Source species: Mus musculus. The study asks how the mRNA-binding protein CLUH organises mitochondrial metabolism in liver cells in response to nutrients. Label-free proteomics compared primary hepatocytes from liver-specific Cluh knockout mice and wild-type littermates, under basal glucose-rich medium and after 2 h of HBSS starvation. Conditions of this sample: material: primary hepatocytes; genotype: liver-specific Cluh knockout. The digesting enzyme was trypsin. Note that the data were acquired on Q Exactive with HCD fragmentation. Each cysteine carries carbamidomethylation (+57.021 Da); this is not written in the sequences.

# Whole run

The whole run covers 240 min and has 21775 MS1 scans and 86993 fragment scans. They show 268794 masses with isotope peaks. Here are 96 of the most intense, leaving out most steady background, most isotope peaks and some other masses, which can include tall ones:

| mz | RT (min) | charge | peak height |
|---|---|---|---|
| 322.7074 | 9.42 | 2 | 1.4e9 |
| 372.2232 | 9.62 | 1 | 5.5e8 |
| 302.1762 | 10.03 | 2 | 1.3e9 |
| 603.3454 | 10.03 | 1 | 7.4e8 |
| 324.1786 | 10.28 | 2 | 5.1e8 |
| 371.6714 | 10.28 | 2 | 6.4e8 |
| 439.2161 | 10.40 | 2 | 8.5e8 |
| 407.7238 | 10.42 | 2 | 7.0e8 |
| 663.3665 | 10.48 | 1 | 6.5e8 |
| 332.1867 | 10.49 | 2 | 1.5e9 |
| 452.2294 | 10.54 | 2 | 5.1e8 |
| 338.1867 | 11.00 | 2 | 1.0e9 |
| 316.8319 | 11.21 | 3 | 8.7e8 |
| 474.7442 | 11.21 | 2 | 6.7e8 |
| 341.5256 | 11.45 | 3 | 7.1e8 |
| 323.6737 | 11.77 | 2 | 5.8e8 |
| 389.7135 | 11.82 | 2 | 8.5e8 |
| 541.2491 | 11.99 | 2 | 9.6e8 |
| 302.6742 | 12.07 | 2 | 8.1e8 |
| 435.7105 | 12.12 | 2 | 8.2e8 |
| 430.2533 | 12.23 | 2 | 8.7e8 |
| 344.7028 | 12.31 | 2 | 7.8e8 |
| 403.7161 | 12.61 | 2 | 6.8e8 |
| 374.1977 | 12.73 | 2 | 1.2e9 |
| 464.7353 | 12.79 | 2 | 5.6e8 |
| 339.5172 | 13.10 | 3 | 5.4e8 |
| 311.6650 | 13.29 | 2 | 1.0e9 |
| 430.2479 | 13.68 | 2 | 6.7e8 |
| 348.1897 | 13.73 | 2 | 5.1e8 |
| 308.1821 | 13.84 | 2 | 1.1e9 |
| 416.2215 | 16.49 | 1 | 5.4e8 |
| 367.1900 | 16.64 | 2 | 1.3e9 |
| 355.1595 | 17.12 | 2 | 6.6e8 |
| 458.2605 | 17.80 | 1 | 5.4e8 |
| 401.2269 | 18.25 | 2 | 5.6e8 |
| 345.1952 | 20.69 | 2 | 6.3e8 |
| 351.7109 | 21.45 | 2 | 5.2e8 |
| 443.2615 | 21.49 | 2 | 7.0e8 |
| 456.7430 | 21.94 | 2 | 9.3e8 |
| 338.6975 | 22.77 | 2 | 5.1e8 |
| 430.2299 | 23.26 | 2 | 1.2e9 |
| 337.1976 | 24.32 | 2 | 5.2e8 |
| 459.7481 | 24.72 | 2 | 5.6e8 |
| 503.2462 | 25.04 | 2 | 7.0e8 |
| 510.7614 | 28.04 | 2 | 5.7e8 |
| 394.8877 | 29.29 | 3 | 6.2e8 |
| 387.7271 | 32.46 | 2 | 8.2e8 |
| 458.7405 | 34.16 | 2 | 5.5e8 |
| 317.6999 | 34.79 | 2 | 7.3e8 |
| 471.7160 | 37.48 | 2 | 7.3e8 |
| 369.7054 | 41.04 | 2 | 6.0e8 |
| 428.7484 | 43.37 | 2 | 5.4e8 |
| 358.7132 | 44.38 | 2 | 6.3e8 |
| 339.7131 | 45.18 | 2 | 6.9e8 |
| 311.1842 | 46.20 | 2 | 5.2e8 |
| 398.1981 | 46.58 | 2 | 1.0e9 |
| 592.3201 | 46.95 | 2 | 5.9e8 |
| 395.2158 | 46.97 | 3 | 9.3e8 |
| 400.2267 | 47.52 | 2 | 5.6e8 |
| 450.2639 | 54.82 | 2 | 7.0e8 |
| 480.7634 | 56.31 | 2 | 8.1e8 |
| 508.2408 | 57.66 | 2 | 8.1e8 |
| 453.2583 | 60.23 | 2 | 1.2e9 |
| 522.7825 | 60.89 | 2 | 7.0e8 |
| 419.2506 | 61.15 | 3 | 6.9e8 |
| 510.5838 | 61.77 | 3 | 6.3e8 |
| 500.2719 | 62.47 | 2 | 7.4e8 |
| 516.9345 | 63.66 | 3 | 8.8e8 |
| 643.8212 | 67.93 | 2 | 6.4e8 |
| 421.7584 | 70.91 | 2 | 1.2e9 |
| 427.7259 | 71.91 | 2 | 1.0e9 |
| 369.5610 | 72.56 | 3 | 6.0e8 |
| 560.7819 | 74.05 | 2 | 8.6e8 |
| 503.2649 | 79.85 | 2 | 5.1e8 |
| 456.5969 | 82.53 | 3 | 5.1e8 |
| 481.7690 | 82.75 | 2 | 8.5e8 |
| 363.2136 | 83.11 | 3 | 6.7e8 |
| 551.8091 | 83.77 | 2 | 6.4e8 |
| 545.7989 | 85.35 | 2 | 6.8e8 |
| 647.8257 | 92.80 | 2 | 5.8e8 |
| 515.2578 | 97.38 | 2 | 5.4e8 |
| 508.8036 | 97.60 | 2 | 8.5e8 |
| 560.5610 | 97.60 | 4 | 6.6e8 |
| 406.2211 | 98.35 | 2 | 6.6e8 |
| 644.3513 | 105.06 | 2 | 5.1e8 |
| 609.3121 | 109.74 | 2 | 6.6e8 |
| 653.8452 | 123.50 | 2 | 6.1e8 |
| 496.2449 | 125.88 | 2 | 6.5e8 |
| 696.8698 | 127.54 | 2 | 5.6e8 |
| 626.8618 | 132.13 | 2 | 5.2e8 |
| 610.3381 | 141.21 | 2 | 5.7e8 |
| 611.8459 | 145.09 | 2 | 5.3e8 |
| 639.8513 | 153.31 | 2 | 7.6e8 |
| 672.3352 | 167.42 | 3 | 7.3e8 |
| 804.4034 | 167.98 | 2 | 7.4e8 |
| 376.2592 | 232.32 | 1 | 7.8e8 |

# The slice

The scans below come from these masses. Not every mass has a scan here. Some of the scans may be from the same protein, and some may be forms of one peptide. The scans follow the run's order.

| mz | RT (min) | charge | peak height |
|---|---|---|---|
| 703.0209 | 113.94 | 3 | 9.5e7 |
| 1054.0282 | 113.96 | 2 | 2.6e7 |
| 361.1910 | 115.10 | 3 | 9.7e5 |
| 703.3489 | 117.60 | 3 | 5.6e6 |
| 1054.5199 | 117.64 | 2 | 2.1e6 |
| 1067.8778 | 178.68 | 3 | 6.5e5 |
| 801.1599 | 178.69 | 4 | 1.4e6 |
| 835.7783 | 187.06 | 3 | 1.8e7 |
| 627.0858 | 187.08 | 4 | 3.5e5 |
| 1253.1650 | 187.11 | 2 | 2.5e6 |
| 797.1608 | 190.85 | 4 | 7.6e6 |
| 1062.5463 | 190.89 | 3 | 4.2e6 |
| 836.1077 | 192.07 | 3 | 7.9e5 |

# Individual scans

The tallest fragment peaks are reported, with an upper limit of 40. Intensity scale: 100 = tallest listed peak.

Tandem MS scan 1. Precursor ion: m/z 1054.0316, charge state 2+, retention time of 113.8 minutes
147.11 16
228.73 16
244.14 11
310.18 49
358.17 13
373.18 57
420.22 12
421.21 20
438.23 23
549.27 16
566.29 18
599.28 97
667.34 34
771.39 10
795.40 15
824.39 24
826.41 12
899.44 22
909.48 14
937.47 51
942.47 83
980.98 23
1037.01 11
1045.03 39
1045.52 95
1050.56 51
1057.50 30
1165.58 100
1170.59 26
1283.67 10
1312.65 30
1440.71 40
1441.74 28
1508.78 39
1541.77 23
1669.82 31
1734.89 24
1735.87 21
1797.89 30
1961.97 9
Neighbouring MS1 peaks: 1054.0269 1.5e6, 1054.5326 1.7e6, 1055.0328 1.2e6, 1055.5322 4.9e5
Best candidate: RSEPEPQILDFQTQQYK, firm
From: Peroxisomal acyl-coenzyme A oxidase 1 (Acox1, Q9R0H0)
Fragment matches: 147.11: y1; 244.14: b2; 310.18: y2; 358.17: int QTQ; 373.18: b3; 420.22: y3-H2O; 421.21: y3-NH3; 438.23: y3; 549.27: y4-NH3; 566.29: y4; 599.28: b5; 667.34: y5; 771.39: b13^2; 795.40: y6; 824.39: b7; 826.41: b14-H2O^2; 899.44: b15^2; 909.48: a8; 937.47: b8; 942.47: y7; 980.98: b16^2; 1045.03: p-H2O^2; 1045.52: p-NH3^2; 1050.56: b9; 1057.50: y8; 1165.58: b10; 1170.59: y9; 1283.67: y10; 1312.65: b11; 1440.71: b12; 1508.78: y12; 1541.77: b13; 1669.82: b14; 1734.89: y14; 1797.89: b15

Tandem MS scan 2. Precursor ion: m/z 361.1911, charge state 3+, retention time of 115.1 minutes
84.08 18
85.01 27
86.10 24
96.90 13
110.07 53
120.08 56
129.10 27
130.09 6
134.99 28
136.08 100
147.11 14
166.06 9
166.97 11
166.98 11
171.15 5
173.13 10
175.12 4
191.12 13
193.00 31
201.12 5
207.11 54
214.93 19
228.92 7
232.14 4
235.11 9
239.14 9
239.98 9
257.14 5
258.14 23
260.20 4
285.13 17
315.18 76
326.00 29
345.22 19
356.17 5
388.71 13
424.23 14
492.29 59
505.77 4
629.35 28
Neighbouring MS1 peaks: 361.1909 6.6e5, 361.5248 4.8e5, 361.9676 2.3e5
Best candidate: AYAFHFLGR, firm
From: Peroxisomal acyl-coenzyme A oxidase 1 (Acox1, Q9R0H0)
Fragment matches: 86.10: Imm-L/I; 110.07: Imm-H; 120.08: Imm-F; 136.08: Imm-Y; 175.12: y1; 207.11: a2; 232.14: y2; 235.11: b2; 257.14: int FH-CO; 285.13: int FH; 315.18: y5^2; 345.22: y3; 356.17: int AFH; 388.71: y6^2; 424.23: y7^2; 492.29: y4; 505.77: y8^2; 629.35: y5

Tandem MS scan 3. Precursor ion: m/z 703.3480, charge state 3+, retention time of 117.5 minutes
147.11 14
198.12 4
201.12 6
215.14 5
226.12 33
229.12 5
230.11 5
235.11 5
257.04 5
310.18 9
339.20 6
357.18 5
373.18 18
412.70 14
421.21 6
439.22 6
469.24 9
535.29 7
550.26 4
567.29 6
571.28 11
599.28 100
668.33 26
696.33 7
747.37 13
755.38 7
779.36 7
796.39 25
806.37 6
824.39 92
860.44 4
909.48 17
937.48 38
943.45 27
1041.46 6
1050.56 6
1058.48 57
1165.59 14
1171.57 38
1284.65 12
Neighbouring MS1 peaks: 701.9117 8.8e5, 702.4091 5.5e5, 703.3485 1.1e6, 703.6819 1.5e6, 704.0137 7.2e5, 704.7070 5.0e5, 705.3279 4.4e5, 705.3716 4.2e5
Relative to scan 1, the neutral mass is about 0.97 Da heavier. Recurring here: that scan's b3, b5, b7, b8, b9, b10, y1 and y2. Shifted by that mass: scan 1's y5 to 668.33, y6 to 796.39, y7 to 943.45, y8 to 1058.48, y9 to 1171.57.
Best candidate: RSEPEPQILDFQTQQ[Deamidated]YK, good
From: Peroxisomal acyl-coenzyme A oxidase 1 (Acox1, Q9R0H0)
Fragment matches: 147.11: y1; 198.12: int PQ-CO; 201.12: int LD-CO; 226.12: int PQ; 229.12: int LD; 230.11: int QT; 310.18: y2; 339.20: int PQI; 373.18: b3; 412.70: b7^2; 439.22: y3; 469.24: b8^2; 571.28: a5; 599.28: b5; 668.33: y5; 696.33: b6; 755.38: y12^2; 779.36: y6-NH3; 796.39: y6; 806.37: b7-H2O; 824.39: b7; 909.48: a8; 937.48: b8; 943.45: y7; 1041.46: y8-NH3; 1050.56: b9; 1058.48: y8; 1165.59: b10; 1171.57: y9; 1284.65: y10

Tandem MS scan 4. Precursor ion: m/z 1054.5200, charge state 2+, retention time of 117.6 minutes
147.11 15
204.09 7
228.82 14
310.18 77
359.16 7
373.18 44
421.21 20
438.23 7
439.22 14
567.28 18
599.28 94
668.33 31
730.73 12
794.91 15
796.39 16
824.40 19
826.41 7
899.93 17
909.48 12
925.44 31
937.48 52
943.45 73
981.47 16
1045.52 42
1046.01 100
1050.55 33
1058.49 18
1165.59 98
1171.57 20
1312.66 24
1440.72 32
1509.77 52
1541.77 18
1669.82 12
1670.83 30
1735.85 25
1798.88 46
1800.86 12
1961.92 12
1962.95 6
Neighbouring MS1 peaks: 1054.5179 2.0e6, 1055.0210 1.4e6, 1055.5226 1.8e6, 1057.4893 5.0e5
The same neutral mass as scan 3, in a different charge state and at about the same time. Shared peaks include scan 3's y1, y2, y3, y5, y6, y7, y8 and y9.
Best candidate: RSEPEPQILDFQTQQ[Deamidated]YK, good; alternatively RSEPEPQILDFQTQ[Deamidated]QYK, speculative
Same sequence; the site is what is uncertain.
From: Peroxisomal acyl-coenzyme A oxidase 1 (Acox1, Q9R0H0)
Fragment matches (best match): 147.11: y1; 310.18: y2; 359.16: int TQQ[Deamidated]; 373.18: b3; 421.21: y3-H2O; 439.22: y3; 567.28: y4; 599.28: b5; 668.33: y5; 796.39: y6; 824.40: b7; 826.41: b14-H2O^2; 899.93: b15^2; 909.48: a8; 925.44: y7-H2O; 937.48: b8; 943.45: y7; 981.47: b16^2; 1045.52: p-H2O^2; 1046.01: p-NH3^2; 1050.55: b9; 1058.49: y8; 1165.59: b10; 1171.57: y9; 1312.66: b11; 1440.72: b12; 1509.77: y12; 1541.77: b13; 1669.82: b14; 1735.85: y14; 1798.88: b15; 1961.92: b16

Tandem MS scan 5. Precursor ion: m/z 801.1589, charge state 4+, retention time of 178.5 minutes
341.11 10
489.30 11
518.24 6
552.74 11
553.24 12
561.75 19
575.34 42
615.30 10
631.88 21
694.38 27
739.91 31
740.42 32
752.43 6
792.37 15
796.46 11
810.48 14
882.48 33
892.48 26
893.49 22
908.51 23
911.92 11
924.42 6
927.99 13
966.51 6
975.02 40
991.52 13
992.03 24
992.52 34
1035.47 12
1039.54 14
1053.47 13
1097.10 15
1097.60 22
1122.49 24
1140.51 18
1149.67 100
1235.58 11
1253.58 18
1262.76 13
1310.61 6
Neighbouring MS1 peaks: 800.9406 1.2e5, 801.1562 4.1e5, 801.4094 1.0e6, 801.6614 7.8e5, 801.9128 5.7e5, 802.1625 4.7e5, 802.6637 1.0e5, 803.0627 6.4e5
Best candidate: ETYM[Oxidation]RINESIGQGDLSELPELHALTAGLK, good
From: Peroxisomal acyl-coenzyme A oxidase 1 (Acox1, Q9R0H0)
Fragment matches: 489.30: y5; 518.24: b8-H2O^2; 561.75: b9-H2O^2; 575.34: y11^2; 631.88: y12^2; 739.91: y14^2; 740.42: y14^2+i; 792.37: b6-H2O; 796.46: y15^2; 810.48: y8; 882.48: y17^2; 924.42: b7; 966.51: y19-NH3^2; 975.02: y19^2; 1035.47: b8-H2O; 1053.47: b8; 1122.49: b9-H2O; 1140.51: b9; 1149.67: y11; 1235.58: b10-H2O; 1253.58: b10; 1262.76: y12; 1310.61: b11

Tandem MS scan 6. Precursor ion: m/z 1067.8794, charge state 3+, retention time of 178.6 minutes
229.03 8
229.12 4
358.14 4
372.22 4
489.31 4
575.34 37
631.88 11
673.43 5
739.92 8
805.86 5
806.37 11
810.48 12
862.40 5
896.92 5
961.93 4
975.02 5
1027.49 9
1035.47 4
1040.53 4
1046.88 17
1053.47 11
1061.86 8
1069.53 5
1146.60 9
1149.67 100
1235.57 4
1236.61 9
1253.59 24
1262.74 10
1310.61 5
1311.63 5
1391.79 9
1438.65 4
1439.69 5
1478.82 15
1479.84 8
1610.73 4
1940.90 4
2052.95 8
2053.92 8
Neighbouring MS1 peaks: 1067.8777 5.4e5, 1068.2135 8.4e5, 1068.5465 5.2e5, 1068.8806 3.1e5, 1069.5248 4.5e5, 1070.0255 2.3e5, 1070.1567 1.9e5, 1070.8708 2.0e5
Same neutral mass as scan 5, in a different charge state and at about the same time. The peaks in common include that scan's y5, y8, y11, y11^2, y12, y12^2, y14^2 and y19^2.
Best candidate: ETYM[Oxidation]RINESIGQGDLSELPELHALTAGLK, good
From: Peroxisomal acyl-coenzyme A oxidase 1 (Acox1, Q9R0H0)
Fragment matches: 229.12: int DL; 358.14: int GQGD; 489.31: y5; 575.34: y11^2; 631.88: y12^2; 673.43: y7; 739.92: y14^2; 805.86: b14^2; 810.48: y8; 862.40: b15^2; 896.92: b16-H2O^2; 961.93: b17-NH3^2; 975.02: y19^2; 1035.47: b8-H2O; 1053.47: b8; 1061.86: p-H2O^3; 1149.67: y11; 1235.57: b10-H2O; 1253.59: b10; 1262.74: y12; 1310.61: b11; 1311.63: b11+i; 1391.79: y13; 1438.65: b12; 1478.82: y14; 1610.73: b14; 2052.95: b18

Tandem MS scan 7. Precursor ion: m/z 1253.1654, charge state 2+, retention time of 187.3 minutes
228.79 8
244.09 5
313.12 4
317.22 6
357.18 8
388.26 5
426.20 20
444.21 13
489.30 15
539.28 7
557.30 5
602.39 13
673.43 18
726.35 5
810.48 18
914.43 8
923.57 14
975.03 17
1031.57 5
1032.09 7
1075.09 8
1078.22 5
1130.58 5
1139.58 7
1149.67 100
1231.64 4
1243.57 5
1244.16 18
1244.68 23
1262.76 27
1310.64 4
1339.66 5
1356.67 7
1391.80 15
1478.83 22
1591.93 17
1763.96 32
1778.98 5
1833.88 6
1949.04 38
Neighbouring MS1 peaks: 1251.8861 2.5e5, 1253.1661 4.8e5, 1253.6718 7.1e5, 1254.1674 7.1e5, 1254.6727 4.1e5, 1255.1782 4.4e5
Relative to scan 5, this peptide measures about 696.29 Da lighter. Shared peaks include scan 5's y5, y8, y11, y12 and y19^2. Moved by the same mass: that scan's b8 to 357.18 (b3 here), b9 to 444.21 (b4 here), b10 to 557.30 (b5 here).
Best candidate: INESIGQGDLSELPELHALTAGLK, firm
From: Peroxisomal acyl-coenzyme A oxidase 1 (Acox1, Q9R0H0)
Fragment matches: 244.09: int NE; 317.22: y3; 357.18: b3; 388.26: y4; 426.20: b4-H2O; 444.21: b4; 489.30: y5; 539.28: b5-H2O; 557.30: b5; 602.39: y6; 673.43: y7; 810.48: y8; 914.43: b9; 923.57: y9; 975.03: y19^2; 1031.57: y20^2; 1075.09: y21^2; 1149.67: y11; 1243.57: b12; 1244.16: p-H2O^2; 1262.76: y12; 1339.66: b13-NH3; 1356.67: b13; 1391.80: y13; 1478.83: y14; 1591.93: y15; 1763.96: y17; 1949.04: y19

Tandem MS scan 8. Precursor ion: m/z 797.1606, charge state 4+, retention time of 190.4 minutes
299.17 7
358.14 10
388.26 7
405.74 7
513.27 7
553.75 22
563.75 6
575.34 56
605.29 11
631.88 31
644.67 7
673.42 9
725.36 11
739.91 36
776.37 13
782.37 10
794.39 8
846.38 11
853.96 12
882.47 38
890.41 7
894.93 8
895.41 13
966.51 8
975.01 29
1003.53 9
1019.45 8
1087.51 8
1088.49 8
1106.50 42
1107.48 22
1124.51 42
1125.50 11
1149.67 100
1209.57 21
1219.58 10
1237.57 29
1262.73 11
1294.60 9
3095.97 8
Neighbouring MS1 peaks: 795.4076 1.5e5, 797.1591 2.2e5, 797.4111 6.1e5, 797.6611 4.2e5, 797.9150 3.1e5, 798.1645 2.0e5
Compared with scan 5, the neutral mass is about 15.99 Da lighter. The peaks in common include scan 5's y11, y11^2, y12, y12^2, y14^2, y17^2 and y19^2. Shifted by that mass: scan 5's b9 to 1124.51, b10 to 1237.57, b11 to 1294.60.
Best candidate: ETYMRINESIGQGDLSELPELHALTAGLK, good
From: Peroxisomal acyl-coenzyme A oxidase 1 (Acox1, Q9R0H0)
Fragment matches: 358.14: int GQGD; 388.26: y4; 405.74: y8^2; 513.27: int RINE; 553.75: b9-H2O^2; 575.34: y11^2; 631.88: y12^2; 673.42: y7; 739.91: y14^2; 776.37: b6-H2O; 794.39: b6; 853.96: y16^2; 882.47: y17^2; 890.41: b7-H2O; 966.51: y19-NH3^2; 975.01: y19^2; 1019.45: b8-H2O; 1106.50: b9-H2O; 1107.48: b9-NH3; 1124.51: b9; 1149.67: y11; 1219.58: b10-H2O; 1237.57: b10; 1262.73: y12; 1294.60: b11

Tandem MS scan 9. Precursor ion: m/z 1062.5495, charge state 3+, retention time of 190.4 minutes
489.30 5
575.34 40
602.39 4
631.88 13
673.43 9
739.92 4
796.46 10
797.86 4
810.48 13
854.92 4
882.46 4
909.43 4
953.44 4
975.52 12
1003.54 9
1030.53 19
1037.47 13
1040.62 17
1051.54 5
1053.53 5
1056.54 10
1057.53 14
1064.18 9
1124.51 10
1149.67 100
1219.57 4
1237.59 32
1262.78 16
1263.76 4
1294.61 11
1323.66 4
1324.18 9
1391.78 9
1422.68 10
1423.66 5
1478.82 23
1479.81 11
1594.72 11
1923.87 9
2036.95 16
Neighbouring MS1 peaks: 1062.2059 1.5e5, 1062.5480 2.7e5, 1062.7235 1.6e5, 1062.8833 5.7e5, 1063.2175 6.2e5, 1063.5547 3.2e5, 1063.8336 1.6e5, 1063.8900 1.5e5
Same neutral mass as scan 8, at another charge and at about the same time. Recurring here: scan 8's b9, b10, b11, y7, y11, y11^2, y12^2 and y14^2.
Best candidate: ETYMRINESIGQGDLSELPELHALTAGLK, firm
From: Peroxisomal acyl-coenzyme A oxidase 1 (Acox1, Q9R0H0)
Fragment matches: 489.30: y5; 575.34: y11^2; 602.39: y6; 631.88: y12^2; 673.43: y7; 739.92: y14^2; 796.46: y15^2; 797.86: b14^2; 810.48: y8; 953.44: b17-H2O^2; 1037.47: b8; 1056.54: p-H2O^3; 1124.51: b9; 1149.67: y11; 1219.57: b10-H2O; 1237.59: b10; 1294.61: b11; 1391.78: y13; 1422.68: b12; 1478.82: y14; 1594.72: b14; 1923.87: b17; 2036.95: b18

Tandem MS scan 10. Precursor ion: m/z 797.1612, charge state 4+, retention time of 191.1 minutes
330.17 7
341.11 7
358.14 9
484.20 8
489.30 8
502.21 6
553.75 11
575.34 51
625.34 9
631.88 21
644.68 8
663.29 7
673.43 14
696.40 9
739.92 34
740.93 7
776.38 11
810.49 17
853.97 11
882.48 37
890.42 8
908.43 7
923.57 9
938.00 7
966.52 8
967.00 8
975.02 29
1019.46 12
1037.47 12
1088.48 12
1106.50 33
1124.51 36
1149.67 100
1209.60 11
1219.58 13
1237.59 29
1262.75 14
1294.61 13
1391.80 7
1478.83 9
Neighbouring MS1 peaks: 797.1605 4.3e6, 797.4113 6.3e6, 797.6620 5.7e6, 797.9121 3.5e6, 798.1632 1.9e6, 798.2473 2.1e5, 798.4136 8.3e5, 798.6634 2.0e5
The same precursor as scan 8. Shared peaks include that scan's y11, y11^2, y12, y12^2, y14^2, y16^2, y17^2 and y19^2.
Best candidate: ETYMRINESIGQGDLSELPELHALTAGLK, firm
From: Peroxisomal acyl-coenzyme A oxidase 1 (Acox1, Q9R0H0)
Fragment matches: 330.17: int ESI; 358.14: int GQGD; 489.30: y5; 553.75: b9-H2O^2; 575.34: y11^2; 631.88: y12^2; 663.29: b5-H2O; 673.43: y7; 696.40: y13^2; 739.92: y14^2; 776.38: b6-H2O; 810.49: y8; 853.97: y16^2; 882.48: y17^2; 890.42: b7-H2O; 908.43: b7; 923.57: y9; 938.00: y18-NH3^2; 966.52: y19-NH3^2; 975.02: y19^2; 1019.46: b8-H2O; 1037.47: b8; 1106.50: b9-H2O; 1124.51: b9; 1149.67: y11; 1209.60: a10; 1219.58: b10-H2O; 1237.59: b10; 1262.75: y12; 1294.61: b11; 1391.80: y13; 1478.83: y14

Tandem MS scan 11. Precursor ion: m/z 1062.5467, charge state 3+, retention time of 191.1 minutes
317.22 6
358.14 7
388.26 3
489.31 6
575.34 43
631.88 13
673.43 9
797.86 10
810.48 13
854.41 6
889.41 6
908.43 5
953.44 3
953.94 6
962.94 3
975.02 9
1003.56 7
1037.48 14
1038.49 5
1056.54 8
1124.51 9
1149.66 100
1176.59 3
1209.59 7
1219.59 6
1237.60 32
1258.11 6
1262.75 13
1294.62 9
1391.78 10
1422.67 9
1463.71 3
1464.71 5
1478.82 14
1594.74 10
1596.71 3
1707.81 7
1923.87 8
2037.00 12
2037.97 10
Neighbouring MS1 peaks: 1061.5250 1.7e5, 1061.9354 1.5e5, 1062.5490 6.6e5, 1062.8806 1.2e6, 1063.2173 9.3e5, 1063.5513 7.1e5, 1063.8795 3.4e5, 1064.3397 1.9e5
The same neutral mass as scan 10, in a different charge state and at about the same time. Shared peaks include that scan's y8, y11, y11^2, y12, y12^2, y13, y14 and y19^2.
Best candidate: ETYMRINESIGQGDLSELPELHALTAGLK, firm
From: Peroxisomal acyl-coenzyme A oxidase 1 (Acox1, Q9R0H0)
Fragment matches: 317.22: y3; 358.14: int GQGD; 388.26: y4; 489.31: y5; 575.34: y11^2; 631.88: y12^2; 673.43: y7; 797.86: b14^2; 810.48: y8; 854.41: b15^2; 889.41: b16-NH3^2; 908.43: b7; 953.44: b17-H2O^2; 953.94: b17-NH3^2; 975.02: y19^2; 1037.48: b8; 1056.54: p-H2O^3; 1124.51: b9; 1149.66: y11; 1209.59: a10; 1219.59: b10-H2O; 1237.60: b10; 1262.75: y12; 1294.62: b11; 1391.78: y13; 1422.67: b12; 1463.71: b27^2; 1478.82: y14; 1594.74: b14; 1707.81: b15; 1923.87: b17

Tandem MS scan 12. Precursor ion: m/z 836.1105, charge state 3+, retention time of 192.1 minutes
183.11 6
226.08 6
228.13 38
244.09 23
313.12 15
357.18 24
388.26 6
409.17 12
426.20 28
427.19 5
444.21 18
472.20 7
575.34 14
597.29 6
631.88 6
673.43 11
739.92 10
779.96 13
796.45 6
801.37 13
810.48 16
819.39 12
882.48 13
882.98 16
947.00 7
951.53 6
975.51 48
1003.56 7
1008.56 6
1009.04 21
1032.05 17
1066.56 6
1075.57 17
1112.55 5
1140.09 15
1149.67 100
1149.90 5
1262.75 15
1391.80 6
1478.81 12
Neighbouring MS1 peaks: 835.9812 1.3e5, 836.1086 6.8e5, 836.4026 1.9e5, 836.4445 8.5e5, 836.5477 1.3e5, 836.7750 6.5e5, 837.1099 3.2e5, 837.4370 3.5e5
Compared with scan 7, this peptide measures about 0.99 Da heavier. The peaks in common include that scan's b4, y4, y7, y8, y11, y12, y13 and y14. Moved by the same mass, divided by the ion's charge: scan 7's y19^2 to 975.51, y20^2 to 1032.05, y21^2 to 1075.57.
Best candidate: INESIGQ[Deamidated]GDLSELPELHALTAGLK, firm
From: Peroxisomal acyl-coenzyme A oxidase 1 (Acox1, Q9R0H0)
Fragment matches: 226.08: int NE-H2O; 228.13: b2; 244.09: int NE; 357.18: b3; 388.26: y4; 426.20: b4-H2O; 444.21: b4; 575.34: y11^2; 597.29: b6-NH3; 631.88: y12^2; 673.43: y7; 739.92: y14^2; 796.45: y15^2; 810.48: y8; 882.48: y17^2; 882.98: y17^2+i; 947.00: y18^2; 975.51: y19^2; 1032.05: y20^2; 1066.56: y21-H2O^2; 1075.57: y21^2; 1140.09: y22^2; 1149.67: y11; 1262.75: y12; 1391.80: y13; 1478.81: y14

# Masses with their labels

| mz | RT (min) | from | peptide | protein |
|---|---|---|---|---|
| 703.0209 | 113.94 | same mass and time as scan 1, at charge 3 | RSEPEPQILDFQTQQYK | Acox1 |
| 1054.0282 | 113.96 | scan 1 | RSEPEPQILDFQTQQYK | Acox1 |
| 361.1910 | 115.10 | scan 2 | AYAFHFLGR | Acox1 |
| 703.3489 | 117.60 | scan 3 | RSEPEPQILDFQTQQ[Deamidated]YK | Acox1 |
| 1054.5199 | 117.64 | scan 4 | RSEPEPQILDFQTQQ[Deamidated]YK (site uncertain) | Acox1 |
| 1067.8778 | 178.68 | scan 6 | ETYM[Oxidation]RINESIGQGDLSELPELHALTAGLK | Acox1 |
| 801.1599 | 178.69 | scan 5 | ETYM[Oxidation]RINESIGQGDLSELPELHALTAGLK | Acox1 |
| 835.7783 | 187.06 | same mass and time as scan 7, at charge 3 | INESIGQGDLSELPELHALTAGLK | Acox1 |
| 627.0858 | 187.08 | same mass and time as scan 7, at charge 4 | INESIGQGDLSELPELHALTAGLK | Acox1 |
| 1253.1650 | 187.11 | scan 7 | INESIGQGDLSELPELHALTAGLK | Acox1 |
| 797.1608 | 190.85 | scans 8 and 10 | ETYMRINESIGQGDLSELPELHALTAGLK | Acox1 |
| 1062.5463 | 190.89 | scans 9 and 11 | ETYMRINESIGQGDLSELPELHALTAGLK | Acox1 |
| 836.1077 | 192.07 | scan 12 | INESIGQ[Deamidated]GDLSELPELHALTAGLK | Acox1 |

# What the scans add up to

- Scans 1, 2, 3, 4, 5, 6, 7, 8, 9, 10, 11 and 12: 4 peptides of Peroxisomal acyl-coenzyme A oxidase 1 (Acox1, Q9R0H0). These scans cover residues 314-330, 338-346 and 350-378 of its 661 residues.